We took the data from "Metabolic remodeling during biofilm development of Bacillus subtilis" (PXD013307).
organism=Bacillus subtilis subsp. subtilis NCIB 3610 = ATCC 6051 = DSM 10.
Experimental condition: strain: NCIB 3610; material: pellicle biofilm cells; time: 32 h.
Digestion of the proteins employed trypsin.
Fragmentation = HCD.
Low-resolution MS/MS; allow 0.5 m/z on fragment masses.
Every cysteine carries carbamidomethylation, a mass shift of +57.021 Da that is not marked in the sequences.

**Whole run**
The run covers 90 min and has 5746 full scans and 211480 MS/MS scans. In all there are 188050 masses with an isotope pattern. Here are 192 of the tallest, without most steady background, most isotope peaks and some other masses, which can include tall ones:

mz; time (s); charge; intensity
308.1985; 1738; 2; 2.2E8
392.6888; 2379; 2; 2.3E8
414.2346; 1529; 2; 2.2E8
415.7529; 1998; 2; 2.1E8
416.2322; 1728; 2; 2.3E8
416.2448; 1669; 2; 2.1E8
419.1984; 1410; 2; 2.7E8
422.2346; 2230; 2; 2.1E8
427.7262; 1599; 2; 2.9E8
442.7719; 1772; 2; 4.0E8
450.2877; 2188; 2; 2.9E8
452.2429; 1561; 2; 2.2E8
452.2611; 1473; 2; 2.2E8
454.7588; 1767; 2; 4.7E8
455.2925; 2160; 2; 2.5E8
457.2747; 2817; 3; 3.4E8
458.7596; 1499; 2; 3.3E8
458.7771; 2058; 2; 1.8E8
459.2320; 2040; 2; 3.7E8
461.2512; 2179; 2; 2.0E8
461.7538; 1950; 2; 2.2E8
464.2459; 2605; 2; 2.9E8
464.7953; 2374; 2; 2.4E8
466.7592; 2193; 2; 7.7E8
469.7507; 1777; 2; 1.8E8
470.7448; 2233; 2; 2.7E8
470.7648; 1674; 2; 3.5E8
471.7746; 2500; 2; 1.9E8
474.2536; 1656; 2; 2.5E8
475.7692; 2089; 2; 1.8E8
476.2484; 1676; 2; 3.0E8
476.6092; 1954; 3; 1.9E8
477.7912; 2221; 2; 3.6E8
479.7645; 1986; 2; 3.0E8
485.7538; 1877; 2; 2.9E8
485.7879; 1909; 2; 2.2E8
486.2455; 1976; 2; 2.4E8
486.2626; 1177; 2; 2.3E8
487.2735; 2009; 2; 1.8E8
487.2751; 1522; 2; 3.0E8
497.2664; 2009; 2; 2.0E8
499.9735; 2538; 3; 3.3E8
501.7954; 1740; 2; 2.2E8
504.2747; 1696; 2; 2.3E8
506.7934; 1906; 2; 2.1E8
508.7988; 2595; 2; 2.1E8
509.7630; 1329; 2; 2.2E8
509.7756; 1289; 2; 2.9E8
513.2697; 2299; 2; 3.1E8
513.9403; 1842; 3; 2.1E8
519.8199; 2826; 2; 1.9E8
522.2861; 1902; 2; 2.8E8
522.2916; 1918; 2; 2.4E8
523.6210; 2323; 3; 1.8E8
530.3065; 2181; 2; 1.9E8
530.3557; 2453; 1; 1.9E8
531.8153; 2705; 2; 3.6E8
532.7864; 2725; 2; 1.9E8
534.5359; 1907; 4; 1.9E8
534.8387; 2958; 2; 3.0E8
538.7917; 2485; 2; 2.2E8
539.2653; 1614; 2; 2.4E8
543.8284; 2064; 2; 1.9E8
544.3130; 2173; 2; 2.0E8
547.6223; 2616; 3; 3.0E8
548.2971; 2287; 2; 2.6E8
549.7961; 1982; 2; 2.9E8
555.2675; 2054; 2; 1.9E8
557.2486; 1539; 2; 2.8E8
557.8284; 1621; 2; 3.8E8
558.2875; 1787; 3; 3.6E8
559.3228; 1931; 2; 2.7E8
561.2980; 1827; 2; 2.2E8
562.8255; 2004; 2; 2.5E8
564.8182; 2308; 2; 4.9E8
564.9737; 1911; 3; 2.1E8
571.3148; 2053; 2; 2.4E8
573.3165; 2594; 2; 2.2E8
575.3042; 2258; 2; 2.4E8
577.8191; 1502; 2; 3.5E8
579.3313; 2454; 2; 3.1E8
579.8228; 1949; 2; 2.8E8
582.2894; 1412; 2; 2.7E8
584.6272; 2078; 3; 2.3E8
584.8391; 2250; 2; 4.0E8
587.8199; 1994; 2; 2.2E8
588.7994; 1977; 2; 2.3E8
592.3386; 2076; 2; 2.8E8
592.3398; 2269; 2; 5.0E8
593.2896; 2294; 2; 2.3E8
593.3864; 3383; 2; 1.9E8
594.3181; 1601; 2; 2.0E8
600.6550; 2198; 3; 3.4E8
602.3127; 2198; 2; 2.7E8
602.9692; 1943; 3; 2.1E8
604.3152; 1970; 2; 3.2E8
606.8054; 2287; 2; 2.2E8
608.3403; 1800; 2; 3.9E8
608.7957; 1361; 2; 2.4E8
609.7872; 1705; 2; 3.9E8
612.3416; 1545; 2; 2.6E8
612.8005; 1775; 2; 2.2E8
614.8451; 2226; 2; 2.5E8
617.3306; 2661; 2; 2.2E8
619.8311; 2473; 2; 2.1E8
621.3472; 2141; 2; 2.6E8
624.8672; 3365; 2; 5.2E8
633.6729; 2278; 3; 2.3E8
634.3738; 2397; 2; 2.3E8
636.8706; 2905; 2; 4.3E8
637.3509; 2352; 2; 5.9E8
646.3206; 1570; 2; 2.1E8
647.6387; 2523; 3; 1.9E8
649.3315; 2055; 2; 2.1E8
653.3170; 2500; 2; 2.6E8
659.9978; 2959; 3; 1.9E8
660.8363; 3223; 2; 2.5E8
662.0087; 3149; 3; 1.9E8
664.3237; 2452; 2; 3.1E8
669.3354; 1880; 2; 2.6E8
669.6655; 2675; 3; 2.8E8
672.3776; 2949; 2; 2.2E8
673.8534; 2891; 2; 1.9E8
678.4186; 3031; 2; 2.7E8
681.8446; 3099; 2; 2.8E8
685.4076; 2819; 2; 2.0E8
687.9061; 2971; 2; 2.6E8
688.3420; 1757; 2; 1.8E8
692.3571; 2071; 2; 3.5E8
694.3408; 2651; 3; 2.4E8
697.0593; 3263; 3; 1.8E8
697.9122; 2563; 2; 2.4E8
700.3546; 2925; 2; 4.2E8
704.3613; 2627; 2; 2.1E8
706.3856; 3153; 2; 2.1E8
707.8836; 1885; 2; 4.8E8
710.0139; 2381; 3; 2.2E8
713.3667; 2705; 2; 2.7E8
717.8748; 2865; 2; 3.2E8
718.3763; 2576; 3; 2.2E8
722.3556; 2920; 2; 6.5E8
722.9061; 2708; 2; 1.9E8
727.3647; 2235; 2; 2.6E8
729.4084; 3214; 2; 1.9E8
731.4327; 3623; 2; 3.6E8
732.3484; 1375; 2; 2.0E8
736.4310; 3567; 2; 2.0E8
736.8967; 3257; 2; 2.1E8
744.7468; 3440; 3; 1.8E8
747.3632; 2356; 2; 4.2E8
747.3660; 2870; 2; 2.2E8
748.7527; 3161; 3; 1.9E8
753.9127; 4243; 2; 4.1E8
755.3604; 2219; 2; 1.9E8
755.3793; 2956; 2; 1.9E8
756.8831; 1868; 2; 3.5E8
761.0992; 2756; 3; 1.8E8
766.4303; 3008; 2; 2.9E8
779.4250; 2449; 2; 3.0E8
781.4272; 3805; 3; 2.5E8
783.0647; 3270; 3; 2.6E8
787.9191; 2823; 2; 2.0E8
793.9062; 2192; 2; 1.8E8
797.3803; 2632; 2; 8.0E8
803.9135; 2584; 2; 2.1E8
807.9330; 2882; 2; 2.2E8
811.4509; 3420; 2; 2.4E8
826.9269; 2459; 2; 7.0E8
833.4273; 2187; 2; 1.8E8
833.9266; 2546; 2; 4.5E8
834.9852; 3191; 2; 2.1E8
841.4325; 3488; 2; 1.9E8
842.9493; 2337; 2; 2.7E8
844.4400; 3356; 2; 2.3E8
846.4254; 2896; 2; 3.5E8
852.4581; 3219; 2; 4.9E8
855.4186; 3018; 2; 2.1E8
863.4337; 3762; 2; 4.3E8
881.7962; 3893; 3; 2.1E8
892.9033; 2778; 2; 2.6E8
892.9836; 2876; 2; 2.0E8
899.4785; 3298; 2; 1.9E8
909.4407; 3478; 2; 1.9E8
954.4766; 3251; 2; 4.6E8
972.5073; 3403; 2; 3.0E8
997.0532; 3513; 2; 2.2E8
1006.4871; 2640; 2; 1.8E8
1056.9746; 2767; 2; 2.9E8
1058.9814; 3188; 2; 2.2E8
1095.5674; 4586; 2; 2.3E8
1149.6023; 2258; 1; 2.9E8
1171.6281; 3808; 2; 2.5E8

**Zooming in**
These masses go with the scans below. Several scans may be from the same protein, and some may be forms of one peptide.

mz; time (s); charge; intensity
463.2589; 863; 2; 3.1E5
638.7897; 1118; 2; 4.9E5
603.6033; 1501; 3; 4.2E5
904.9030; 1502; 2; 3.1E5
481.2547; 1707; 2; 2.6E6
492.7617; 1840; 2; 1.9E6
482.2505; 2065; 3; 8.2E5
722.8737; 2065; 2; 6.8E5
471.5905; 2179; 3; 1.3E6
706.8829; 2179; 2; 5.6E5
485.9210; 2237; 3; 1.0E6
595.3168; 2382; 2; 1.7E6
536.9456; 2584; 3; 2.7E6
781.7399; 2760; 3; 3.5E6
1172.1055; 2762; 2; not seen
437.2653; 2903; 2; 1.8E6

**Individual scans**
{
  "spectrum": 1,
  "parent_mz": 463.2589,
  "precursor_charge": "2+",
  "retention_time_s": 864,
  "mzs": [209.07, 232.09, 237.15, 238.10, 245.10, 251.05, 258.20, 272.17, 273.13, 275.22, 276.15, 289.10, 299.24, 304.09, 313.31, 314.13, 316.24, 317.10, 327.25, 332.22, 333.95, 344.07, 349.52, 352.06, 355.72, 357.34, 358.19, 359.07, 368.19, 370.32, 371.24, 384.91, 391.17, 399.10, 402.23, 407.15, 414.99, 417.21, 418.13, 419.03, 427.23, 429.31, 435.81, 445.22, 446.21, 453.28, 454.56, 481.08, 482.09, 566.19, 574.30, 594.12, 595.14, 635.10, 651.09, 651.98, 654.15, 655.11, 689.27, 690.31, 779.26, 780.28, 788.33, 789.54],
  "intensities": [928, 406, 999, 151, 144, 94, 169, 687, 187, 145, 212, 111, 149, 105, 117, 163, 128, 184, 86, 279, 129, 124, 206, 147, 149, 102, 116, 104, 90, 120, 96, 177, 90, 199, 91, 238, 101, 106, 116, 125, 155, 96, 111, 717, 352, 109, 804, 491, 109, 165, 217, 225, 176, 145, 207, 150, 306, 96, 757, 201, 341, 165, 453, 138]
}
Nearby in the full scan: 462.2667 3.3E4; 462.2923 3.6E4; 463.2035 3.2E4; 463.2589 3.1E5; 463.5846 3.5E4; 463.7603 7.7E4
Plausible peptides:
  HVDEIGKK	0.99
From: Polyketide biosynthesis protein PksE (pksE, O34787)
Interpreted peaks: 209.07 [a2] | 237.15 [b2] | 275.22 [y2] | 314.13 [y3-H2O] | 332.22 [y3] | 333.95 [b3-H2O] | 352.06 [b3] | 445.22 [y4] | 481.08 [b4] | 482.09 [b4 M+1] | 574.30 [y5] | 594.12 [b5] | 689.27 [y6] | 690.31 [y6 M+1] | 779.26 [b7] | 780.28 [b7 M+1] | 788.33 [y7]

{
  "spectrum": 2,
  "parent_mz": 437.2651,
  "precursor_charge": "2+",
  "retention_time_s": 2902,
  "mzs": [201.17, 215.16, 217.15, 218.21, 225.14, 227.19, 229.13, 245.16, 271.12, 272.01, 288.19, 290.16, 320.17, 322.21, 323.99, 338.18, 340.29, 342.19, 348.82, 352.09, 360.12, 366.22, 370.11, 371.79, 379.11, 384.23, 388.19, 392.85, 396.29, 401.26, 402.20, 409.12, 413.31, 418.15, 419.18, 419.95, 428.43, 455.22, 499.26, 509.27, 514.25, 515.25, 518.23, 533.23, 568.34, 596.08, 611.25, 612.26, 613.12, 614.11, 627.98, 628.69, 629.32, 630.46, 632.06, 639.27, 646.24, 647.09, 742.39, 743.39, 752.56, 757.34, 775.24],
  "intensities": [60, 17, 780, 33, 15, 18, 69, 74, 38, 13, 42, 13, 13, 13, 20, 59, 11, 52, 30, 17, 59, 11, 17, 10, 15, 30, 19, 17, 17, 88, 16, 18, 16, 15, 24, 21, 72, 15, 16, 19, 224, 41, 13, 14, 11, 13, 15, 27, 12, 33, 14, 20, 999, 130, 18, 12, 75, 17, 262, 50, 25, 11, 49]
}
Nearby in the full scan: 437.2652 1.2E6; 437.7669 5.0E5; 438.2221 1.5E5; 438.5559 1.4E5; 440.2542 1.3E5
Plausible peptides:
  MIDLLLR	0.99
From: Polyketide biosynthesis protein PksE (pksE, O34787)
Interpreted peaks: 217.15 [a2] | 245.16 [b2] | 271.12 [y2-NH3] | 288.19 [y2] | 342.19 [b3-H2O] | 360.12 [b3] | 384.23 [y3-NH3] | 401.26 [y3] | 402.20 [y3 M+1] | 514.25 [y4] | 515.25 [y4 M+1] | 612.26 [y5-NH3] | 613.12 [y5-NH3 M+1] | 629.32 [y5] | 630.46 [y5 M+1] | 742.39 [y6] | 743.39 [y6 M+1]

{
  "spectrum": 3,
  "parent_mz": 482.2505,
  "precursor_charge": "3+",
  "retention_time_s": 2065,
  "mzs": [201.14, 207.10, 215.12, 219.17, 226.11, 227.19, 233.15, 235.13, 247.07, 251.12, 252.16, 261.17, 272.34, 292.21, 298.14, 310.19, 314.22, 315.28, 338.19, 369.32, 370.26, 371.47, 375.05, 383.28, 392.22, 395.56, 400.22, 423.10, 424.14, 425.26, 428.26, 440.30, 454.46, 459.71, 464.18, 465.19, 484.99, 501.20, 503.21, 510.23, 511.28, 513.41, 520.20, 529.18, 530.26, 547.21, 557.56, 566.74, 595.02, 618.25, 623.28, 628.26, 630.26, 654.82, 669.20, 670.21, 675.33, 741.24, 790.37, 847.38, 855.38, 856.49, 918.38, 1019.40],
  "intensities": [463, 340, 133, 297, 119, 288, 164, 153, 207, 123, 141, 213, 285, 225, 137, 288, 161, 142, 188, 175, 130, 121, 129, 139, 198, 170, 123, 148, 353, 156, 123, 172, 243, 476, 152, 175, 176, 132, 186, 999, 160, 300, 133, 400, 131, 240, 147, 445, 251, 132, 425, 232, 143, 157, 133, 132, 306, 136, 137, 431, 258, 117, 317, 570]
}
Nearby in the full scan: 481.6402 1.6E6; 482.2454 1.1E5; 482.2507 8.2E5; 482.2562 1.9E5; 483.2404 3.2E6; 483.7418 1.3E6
Plausible peptides:
  GQAYGINLVHNMK	0.99
From: Polyketide biosynthesis protein PksE (pksE, O34787)
Interpreted peaks: 392.22 [y3] | 428.26 [y7^2+] | 484.99 [y8^2+] | 513.41 [y9^2+] | 529.18 [y4] | 530.26 [y4 M+1] | 595.02 [y10^2+] | 628.26 [y5] | 630.26 [y11^2+] | 741.24 [y6] | 855.38 [y7] | 856.49 [y7 M+1]

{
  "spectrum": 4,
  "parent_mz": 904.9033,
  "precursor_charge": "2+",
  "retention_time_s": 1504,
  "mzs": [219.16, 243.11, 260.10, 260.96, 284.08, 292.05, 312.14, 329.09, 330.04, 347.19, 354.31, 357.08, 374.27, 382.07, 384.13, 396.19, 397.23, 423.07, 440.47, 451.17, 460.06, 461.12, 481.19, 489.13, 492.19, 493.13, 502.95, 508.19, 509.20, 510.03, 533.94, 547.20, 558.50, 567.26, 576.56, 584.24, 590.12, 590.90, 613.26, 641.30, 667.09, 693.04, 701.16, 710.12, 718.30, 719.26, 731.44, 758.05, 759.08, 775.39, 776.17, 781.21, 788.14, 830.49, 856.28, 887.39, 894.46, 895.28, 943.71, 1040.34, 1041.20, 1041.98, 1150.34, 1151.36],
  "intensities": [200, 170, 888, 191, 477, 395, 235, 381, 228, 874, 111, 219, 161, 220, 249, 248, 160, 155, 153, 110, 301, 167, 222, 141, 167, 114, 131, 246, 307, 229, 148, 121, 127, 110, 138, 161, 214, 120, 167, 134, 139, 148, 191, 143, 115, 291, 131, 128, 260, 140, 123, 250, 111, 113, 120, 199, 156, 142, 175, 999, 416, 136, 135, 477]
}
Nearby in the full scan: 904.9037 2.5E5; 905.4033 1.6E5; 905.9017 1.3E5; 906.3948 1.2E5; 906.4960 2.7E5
Plausible peptides:
  MQSMYQPSHETDNIK	0.99
From: Polyketide biosynthesis protein PksE (pksE, O34787)
Interpreted peaks: 243.11 [b2-NH3 or y2-NH3] | 260.10 [y2 or b2] | 329.09 [b3-H2O] | 347.19 [b3] | 357.08 [y3-NH3] | 374.27 [y3] | 460.06 [b4-H2O] | 489.13 [y4] | 590.12 [y5] | 613.26 [a5] | 641.30 [b5] | 719.26 [y6] | 775.39 [y13^2+ or b13^2+] | 856.28 [y7] | 1040.34 [y9] | 1041.20 [y9 M+1]

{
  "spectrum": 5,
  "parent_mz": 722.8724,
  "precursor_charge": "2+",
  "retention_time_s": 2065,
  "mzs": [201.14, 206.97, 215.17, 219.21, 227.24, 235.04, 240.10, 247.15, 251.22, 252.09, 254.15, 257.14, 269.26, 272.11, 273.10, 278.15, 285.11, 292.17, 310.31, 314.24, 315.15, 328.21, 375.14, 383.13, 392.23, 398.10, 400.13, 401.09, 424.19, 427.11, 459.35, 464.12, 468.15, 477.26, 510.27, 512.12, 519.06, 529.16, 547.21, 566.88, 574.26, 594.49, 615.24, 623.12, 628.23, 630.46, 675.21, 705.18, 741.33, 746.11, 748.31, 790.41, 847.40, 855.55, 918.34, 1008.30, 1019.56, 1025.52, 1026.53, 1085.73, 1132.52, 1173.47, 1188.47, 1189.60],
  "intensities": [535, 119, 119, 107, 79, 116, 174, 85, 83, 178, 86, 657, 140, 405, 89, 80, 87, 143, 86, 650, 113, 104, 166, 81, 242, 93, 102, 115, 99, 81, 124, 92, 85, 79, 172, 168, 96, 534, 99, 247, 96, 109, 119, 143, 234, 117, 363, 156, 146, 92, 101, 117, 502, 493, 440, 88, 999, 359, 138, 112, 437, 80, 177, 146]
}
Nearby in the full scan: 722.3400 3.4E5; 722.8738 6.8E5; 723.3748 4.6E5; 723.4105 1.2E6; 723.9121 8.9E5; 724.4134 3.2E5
Same neutral mass as scan 3, at another charge and at about the same time. Shared peaks include scan 3's y3, y4, y5, y6, y7 and y11^2+.
Plausible peptides:
  GQAYGINLVHNMK	0.99
From: Polyketide biosynthesis protein PksE (pksE, O34787)
Interpreted peaks: 240.10 [b3-NH3] | 257.14 [b3] | 278.15 [y2] | 375.14 [y3-NH3] | 392.23 [y3] | 477.26 [b5] | 512.12 [y4-NH3] | 529.16 [y4] | 628.23 [y5] | 630.46 [y11^2+] | 741.33 [y6] | 855.55 [y7] | 1025.52 [y9] | 1026.53 [y9 M+1] | 1188.47 [y10] | 1189.60 [y10 M+1]

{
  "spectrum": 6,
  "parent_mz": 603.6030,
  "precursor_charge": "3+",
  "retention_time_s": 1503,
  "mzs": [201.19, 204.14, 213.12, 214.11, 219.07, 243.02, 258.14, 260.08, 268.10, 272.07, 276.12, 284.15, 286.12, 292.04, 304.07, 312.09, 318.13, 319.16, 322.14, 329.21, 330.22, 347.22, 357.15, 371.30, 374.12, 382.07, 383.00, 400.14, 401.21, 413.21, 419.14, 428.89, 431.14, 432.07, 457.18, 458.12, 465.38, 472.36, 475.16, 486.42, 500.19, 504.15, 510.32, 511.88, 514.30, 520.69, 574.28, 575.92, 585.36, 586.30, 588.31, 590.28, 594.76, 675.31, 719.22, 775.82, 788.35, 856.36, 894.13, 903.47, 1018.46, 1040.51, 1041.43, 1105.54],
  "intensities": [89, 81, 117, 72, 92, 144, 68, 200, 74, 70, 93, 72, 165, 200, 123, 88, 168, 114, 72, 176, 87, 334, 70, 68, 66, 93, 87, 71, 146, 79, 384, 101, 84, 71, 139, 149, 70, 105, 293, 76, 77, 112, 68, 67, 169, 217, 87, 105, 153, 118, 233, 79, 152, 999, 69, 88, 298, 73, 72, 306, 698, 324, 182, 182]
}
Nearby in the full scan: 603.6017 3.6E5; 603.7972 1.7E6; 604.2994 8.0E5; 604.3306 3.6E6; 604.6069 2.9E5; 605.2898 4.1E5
The same neutral mass as scan 4, at another charge and at about the same time. Recurring here: scan 4's b3, y3, y5, y6, y7 and y9.
Plausible peptides:
  MQSMYQPSHETDNIK	0.98
From: Polyketide biosynthesis protein PksE (pksE, O34787)
Interpreted peaks: 243.02 [b2-NH3 or y2-NH3] | 260.08 [b2 or y2] | 329.21 [b3-H2O] | 347.22 [b3] | 357.15 [y3-NH3] | 374.12 [y3] | 428.89 [y7^2+] | 472.36 [y8^2+] | 520.69 [y9^2+] | 575.92 [y10-H2O^2+] | 590.28 [y5] | 719.22 [y6] | 856.36 [y7] | 1040.51 [y9] | 1041.43 [y9 M+1]

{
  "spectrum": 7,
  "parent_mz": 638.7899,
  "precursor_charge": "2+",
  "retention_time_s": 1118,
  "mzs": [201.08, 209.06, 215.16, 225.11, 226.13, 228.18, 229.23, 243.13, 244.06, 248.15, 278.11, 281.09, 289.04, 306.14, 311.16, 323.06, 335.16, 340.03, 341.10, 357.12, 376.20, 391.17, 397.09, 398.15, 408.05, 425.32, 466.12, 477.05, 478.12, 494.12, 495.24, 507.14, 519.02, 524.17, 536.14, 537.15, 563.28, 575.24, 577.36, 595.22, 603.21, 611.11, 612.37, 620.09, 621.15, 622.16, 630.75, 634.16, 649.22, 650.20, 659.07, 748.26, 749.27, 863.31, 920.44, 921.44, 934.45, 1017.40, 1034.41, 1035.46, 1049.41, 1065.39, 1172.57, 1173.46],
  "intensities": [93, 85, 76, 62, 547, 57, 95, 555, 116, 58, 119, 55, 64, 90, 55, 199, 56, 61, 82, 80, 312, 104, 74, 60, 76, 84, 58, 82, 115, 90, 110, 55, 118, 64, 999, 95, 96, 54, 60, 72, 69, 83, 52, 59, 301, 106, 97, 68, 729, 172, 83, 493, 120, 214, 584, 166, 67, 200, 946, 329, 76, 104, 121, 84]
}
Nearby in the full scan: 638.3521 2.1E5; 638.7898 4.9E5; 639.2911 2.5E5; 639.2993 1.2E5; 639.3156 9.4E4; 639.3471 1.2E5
Plausible peptides:
  NQNGDVICSNR	0.99
From: Polyketide biosynthesis protein PksE (pksE, O34787)
Interpreted peaks: 215.16 [a2] | 225.11 [b2-H2O] | 243.13 [b2] | 289.04 [y2] | 340.03 [b3-NH3] | 357.12 [b3] | 376.20 [y3] | 397.09 [b4-NH3] | 536.14 [y4] | 537.15 [y4 M+1] | 611.11 [b6-NH3] | 649.22 [y5] | 650.20 [y5 M+1] | 748.26 [y6] | 749.27 [y6 M+1] | 863.31 [y7] | 920.44 [y8] | 921.44 [y8 M+1] | 1017.40 [y9-NH3] | 1034.41 [y9] | 1035.46 [y9 M+1]

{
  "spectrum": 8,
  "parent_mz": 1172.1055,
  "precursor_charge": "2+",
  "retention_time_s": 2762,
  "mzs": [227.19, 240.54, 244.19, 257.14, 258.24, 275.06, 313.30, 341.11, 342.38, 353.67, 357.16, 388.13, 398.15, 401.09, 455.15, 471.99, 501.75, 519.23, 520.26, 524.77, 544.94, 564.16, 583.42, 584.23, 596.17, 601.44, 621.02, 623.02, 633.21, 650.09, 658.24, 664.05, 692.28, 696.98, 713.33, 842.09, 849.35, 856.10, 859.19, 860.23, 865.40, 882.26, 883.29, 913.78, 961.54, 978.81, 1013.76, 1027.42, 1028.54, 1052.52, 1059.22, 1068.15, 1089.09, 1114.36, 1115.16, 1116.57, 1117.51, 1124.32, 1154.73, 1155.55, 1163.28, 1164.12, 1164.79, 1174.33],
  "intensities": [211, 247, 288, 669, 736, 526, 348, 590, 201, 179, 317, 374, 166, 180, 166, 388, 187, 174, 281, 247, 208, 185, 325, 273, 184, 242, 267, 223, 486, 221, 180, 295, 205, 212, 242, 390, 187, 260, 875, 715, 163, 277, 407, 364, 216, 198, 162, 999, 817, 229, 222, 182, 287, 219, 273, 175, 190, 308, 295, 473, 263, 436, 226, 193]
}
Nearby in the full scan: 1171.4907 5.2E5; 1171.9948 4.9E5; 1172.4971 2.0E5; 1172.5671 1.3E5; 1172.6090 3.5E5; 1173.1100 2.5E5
Plausible peptides:
  ISRPEVAESFLSPAPENMLQK	0.99
From: Polyketide biosynthesis protein PksE (pksE, O34787)
Interpreted peaks: 257.14 [y2-H2O] | 275.06 [y2] | 357.16 [b3] | 388.13 [y3] | 519.23 [y4] | 633.21 [y5] | 859.19 [y7] | 865.40 [b8-NH3] | 882.26 [b8] | 1027.42 [y9] | 1028.54 [y9 M+1] | 1114.36 [y10] | 1116.57 [b10] | 1163.28 [p-H2O^2+]

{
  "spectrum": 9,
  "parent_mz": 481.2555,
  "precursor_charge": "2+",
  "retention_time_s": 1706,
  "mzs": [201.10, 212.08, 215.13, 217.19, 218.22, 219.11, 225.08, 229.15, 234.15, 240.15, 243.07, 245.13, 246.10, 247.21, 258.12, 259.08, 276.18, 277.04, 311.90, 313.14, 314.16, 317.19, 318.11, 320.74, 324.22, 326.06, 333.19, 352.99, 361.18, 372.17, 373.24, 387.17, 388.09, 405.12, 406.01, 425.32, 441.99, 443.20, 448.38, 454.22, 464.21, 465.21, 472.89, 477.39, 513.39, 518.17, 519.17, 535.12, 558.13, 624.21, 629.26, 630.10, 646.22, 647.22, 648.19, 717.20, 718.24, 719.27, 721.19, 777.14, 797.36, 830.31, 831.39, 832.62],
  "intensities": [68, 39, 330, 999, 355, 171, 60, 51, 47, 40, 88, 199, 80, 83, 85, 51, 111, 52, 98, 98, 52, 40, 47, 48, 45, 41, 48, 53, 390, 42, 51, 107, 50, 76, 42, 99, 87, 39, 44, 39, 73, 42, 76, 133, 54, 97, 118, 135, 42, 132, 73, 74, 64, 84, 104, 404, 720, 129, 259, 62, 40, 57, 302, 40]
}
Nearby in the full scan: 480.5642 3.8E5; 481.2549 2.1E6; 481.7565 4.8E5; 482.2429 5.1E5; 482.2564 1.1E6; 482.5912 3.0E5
Plausible peptides:
  MLAQLEEK	0.99
From: Polyketide biosynthesis protein PksE (pksE, O34787)
Interpreted peaks: 217.19 [a2] | 245.13 [b2] | 258.12 [y2-H2O] | 276.18 [y2] | 387.17 [y3-H2O] | 405.12 [y3] | 518.17 [y4] | 629.26 [y5-NH3] | 646.22 [y5] | 717.20 [y6] | 797.36 [b7-H2O] | 830.31 [y7]

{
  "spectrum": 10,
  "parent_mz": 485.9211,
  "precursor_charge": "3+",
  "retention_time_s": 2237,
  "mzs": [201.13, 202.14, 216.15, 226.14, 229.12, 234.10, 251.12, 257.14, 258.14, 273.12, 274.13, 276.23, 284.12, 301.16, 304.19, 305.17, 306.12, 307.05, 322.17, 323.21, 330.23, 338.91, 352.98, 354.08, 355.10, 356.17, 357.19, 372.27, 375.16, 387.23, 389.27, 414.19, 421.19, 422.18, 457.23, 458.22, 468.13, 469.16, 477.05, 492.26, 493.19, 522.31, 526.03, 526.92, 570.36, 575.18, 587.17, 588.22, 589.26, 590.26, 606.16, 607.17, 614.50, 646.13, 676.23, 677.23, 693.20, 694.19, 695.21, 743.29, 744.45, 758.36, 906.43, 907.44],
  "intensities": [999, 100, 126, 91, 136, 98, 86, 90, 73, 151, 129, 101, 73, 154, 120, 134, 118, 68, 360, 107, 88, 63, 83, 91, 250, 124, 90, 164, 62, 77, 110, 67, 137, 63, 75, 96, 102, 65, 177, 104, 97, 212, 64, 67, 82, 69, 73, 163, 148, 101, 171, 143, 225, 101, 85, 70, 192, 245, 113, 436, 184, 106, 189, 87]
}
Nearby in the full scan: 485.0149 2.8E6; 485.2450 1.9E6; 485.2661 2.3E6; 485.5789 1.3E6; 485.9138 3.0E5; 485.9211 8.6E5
Plausible peptides:
  DIALHYPAADIEK	0.99
From: Polyketide biosynthesis protein PksE (pksE, O34787)
Interpreted peaks: 201.13 [a2] | 229.12 [b2] | 276.23 [y2] | 372.27 [y7^2+ or y3-NH3] | 389.27 [y3] | 477.05 [b9^2+] | 522.31 [y9^2+ or a5] | 575.18 [y5] | 614.50 [y11^2+] | 743.29 [y7] | 744.45 [y7 M+1] | 906.43 [y8] | 907.44 [y8 M+1]

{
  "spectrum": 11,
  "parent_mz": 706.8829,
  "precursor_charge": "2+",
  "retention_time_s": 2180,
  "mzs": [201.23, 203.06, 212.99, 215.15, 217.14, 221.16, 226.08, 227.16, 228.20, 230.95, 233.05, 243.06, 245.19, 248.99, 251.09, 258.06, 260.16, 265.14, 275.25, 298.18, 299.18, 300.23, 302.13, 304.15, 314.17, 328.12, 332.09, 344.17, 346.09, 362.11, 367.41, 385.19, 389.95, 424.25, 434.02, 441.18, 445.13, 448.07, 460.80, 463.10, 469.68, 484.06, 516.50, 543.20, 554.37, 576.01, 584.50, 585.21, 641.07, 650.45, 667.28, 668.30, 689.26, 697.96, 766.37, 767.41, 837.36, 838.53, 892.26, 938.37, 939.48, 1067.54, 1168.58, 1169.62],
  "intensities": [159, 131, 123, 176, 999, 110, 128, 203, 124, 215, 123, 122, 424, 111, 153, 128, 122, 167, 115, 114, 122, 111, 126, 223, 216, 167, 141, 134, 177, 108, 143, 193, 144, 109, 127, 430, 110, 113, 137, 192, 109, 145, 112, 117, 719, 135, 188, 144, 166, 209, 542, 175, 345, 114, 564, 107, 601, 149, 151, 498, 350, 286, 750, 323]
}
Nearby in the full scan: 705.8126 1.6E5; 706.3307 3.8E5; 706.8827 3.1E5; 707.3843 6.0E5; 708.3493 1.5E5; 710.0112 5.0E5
Plausible peptides:
  LMTETAVLLHER	0.99
From: Polyketide biosynthesis protein PksE (pksE, O34787)
Interpreted peaks: 217.14 [a2] | 227.16 [b2-H2O] | 245.19 [b2] | 304.15 [y2] | 328.12 [b3-H2O] | 346.09 [b3] | 441.18 [y3] | 554.37 [y4] | 650.45 [y11^2+] | 667.28 [y5] | 668.30 [y5 M+1] | 697.96 [p-H2O^2+] | 766.37 [y6] | 767.41 [y6 M+1] | 837.36 [y7] | 838.53 [y7 M+1] | 938.37 [y8] | 939.48 [y8 M+1] | 1067.54 [y9] | 1168.58 [y10] | 1169.62 [y10 M+1]

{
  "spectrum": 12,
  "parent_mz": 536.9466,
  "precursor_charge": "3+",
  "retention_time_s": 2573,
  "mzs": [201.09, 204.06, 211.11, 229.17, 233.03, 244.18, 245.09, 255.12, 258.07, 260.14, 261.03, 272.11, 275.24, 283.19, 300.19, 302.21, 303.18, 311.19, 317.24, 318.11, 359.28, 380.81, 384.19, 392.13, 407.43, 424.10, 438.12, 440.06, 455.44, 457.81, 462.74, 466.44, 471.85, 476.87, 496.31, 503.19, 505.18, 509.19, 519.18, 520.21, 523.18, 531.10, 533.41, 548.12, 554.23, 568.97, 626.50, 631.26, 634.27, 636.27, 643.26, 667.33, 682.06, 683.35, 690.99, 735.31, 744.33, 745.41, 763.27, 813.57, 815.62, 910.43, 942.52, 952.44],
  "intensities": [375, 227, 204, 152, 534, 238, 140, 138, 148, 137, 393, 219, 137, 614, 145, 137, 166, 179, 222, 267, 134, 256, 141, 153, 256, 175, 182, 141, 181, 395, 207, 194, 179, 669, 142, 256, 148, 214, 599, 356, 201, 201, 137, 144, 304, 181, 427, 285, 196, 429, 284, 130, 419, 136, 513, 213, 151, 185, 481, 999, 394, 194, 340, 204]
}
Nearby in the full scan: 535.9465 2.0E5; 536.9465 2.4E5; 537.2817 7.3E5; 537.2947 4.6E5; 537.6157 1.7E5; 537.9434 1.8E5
Plausible peptides:
  EVEDAIHAIQGELGK	0.99
From: Polyketide biosynthesis protein PksE (pksE, O34787)
Interpreted peaks: 201.09 [a2] | 204.06 [y2] | 211.11 [b2-H2O] | 229.17 [b2] | 317.24 [y3] | 476.87 [y9^2+] | 503.19 [y5] | 531.10 [p-H2O^3+] | 533.41 [y10^2+] | 554.23 [b10^2+] | 568.97 [y11^2+] | 626.50 [y12^2+] | 631.26 [y6] | 690.99 [y13^2+] | 744.33 [y7] | 815.62 [y8] | 952.44 [y9]

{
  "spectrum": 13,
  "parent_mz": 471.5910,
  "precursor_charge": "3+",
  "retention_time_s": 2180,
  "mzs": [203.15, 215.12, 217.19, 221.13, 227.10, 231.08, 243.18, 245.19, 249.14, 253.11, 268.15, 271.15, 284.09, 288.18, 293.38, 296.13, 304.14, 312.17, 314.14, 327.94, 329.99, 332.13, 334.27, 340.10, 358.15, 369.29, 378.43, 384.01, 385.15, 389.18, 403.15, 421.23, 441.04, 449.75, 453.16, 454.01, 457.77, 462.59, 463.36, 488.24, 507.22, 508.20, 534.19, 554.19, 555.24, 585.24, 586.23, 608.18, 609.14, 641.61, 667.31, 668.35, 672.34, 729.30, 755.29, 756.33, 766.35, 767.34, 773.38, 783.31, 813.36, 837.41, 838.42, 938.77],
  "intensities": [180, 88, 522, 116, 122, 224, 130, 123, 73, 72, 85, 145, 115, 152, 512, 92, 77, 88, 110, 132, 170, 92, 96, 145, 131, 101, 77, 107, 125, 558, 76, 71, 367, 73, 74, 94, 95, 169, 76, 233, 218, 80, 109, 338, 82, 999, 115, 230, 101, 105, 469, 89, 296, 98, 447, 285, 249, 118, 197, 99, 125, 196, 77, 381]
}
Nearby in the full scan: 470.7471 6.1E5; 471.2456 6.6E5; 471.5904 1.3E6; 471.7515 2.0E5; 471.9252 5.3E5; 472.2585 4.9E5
Same neutral mass as scan 11, in a different charge state and at about the same time. Recurring here: scan 11's b2, y2, y3, y4, y5, y6 and y7.
Plausible peptides:
  LMTETAVLLHER	0.99
From: Polyketide biosynthesis protein PksE (pksE, O34787)
Interpreted peaks: 217.19 [a2] | 221.13 [y3^2+] | 245.19 [b2] | 304.14 [y2] | 334.27 [y5^2+] | 421.23 [b8-H2O^2+] | 441.04 [y3] | 534.19 [y9^2+] | 554.19 [y4] | 585.24 [y10^2+] | 667.31 [y5] | 668.35 [y5 M+1] | 766.35 [y6] | 767.34 [y6 M+1] | 837.41 [y7] | 838.42 [y7 M+1]

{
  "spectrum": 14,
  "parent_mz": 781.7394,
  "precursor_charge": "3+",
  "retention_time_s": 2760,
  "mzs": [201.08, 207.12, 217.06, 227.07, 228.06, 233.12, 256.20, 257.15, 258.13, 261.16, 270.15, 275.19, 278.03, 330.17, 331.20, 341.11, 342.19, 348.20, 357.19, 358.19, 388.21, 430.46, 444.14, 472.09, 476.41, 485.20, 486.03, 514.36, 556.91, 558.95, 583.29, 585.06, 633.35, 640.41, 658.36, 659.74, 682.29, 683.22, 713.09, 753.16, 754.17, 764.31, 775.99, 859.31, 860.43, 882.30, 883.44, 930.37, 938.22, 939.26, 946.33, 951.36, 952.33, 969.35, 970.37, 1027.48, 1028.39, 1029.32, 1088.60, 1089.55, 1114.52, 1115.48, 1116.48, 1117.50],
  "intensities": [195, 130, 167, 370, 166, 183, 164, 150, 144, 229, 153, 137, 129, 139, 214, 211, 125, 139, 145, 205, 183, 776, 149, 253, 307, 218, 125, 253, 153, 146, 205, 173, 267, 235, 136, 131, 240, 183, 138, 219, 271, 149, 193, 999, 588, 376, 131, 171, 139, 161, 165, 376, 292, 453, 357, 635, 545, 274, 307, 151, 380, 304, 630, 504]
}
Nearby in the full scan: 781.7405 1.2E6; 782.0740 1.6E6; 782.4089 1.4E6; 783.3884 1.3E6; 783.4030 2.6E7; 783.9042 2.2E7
Same neutral mass as scan 8, in a different charge state and at about the same time. The peaks in common include scan 8's b8, b10, y2, y3, y5, y7, y9 and y10.
Plausible peptides:
  ISRPEVAESFLSPAPENMLQK	0.99
From: Polyketide biosynthesis protein PksE (pksE, O34787)
Interpreted peaks: 201.08 [b2] | 275.19 [y2] | 357.19 [b3] | 388.21 [y3] | 485.20 [b9^2+] | 514.36 [y9^2+] | 558.95 [b10^2+] | 583.29 [b5] | 633.35 [y5] | 682.29 [b6] | 775.99 [p-H2O^3+] | 859.31 [y7] | 860.43 [y7 M+1] | 882.30 [b8] | 883.44 [b8 M+1] | 930.37 [y8] | 951.36 [b9-H2O] | 952.33 [b9-H2O M+1] | 969.35 [b9] | 970.37 [b9 M+1] | 1027.48 [y9] | 1114.52 [y10] | 1116.48 [b10] | 1117.50 [b10 M+1]

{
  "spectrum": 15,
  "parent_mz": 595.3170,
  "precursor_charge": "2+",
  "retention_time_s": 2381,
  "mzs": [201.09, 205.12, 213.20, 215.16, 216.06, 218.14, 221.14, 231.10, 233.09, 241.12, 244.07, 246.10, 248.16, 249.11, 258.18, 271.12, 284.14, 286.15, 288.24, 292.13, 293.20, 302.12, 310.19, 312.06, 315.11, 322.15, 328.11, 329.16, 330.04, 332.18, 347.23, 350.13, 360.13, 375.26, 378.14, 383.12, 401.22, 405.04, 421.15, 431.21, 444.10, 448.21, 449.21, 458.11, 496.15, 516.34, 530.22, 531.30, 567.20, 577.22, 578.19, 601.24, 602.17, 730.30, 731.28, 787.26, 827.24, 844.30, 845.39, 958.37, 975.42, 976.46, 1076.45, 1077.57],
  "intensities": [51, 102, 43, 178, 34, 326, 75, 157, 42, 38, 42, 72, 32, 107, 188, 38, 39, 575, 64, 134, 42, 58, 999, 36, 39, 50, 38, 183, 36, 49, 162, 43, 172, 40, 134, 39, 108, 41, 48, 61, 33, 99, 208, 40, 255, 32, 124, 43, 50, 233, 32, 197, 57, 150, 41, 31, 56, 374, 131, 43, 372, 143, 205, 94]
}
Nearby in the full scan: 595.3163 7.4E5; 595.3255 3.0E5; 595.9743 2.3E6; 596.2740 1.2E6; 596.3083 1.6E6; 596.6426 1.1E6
Plausible peptides:
  ITMNEAELLR	0.99
From: Polyketide biosynthesis protein PksE (pksE, O34787)
Interpreted peaks: 215.16 [b2] | 271.12 [y2-NH3] | 288.24 [y2] | 292.13 [y5-H2O^2+] | 328.11 [b3-H2O] | 383.12 [y3-H2O] | 401.22 [y3] | 530.22 [y4] | 531.30 [y4 M+1] | 601.24 [y5] | 602.17 [y5 M+1] | 730.30 [y6] | 731.28 [y6 M+1] | 844.30 [y7] | 845.39 [y7 M+1] | 958.37 [y8-NH3] | 975.42 [y8] | 976.46 [y8 M+1] | 1076.45 [y9] | 1077.57 [y9 M+1]

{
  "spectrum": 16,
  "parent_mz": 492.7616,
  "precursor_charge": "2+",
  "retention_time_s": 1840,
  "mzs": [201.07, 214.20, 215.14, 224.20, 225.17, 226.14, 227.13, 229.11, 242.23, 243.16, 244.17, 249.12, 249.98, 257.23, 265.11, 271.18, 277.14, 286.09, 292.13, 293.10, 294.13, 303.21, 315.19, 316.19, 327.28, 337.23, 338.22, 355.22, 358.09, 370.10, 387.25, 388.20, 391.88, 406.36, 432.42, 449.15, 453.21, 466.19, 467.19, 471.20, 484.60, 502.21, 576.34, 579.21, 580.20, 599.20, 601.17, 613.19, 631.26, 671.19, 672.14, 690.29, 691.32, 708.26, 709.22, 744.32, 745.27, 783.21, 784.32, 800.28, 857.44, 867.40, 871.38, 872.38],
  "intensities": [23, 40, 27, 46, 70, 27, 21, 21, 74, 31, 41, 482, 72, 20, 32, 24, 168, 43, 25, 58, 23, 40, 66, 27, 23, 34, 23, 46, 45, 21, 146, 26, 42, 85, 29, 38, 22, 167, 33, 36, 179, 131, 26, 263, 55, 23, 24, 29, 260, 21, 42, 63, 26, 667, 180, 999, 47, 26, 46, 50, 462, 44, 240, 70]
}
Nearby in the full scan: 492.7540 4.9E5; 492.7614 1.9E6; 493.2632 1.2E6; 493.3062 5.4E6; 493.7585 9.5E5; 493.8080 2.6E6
Plausible peptides:
  LYELYQR	0.99
From: Polyketide biosynthesis protein PksE (pksE, O34787)
Interpreted peaks: 249.12 [a2] | 277.14 [b2] | 286.09 [y2-NH3] | 303.21 [y2] | 449.15 [y3-NH3] | 466.19 [y3] | 467.19 [y3 M+1] | 484.60 [p-NH3^2+] | 502.21 [b4-NH3] | 579.21 [y4] | 580.20 [y4 M+1] | 690.29 [y5-H2O] | 708.26 [y5] | 709.22 [y5 M+1] | 871.38 [y6] | 872.38 [y6 M+1]

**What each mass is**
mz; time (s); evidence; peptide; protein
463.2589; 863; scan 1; HVDEIGKK; pksE
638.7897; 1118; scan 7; NQNGDVICSNR; pksE
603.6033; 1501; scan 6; MQSMYQPSHETDNIK; pksE
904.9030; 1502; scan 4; MQSMYQPSHETDNIK; pksE
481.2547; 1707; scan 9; MLAQLEEK; pksE
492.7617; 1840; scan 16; LYELYQR; pksE
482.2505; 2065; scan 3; GQAYGINLVHNMK; pksE
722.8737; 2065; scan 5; GQAYGINLVHNMK; pksE
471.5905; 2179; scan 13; LMTETAVLLHER; pksE
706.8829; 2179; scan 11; LMTETAVLLHER; pksE
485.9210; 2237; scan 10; DIALHYPAADIEK; pksE
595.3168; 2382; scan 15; ITMNEAELLR; pksE
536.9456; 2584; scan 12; EVEDAIHAIQGELGK; pksE
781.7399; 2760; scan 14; ISRPEVAESFLSPAPENMLQK; pksE
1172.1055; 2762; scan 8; ISRPEVAESFLSPAPENMLQK; pksE
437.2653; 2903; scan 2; MIDLLLR; pksE

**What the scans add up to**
- Scans 1, 2, 3, 4, 5, 6, 7, 8, 9, 10, 11, 12, 13, 14, 15 and 16: 12 peptides of Polyketide biosynthesis protein PksE (pksE, O34787). These scans cover residues 366-393, 401-407, 436-446, 451-471, 478-487, 620-626, 637-644, 656-668 and 730-764 of its 767 residues.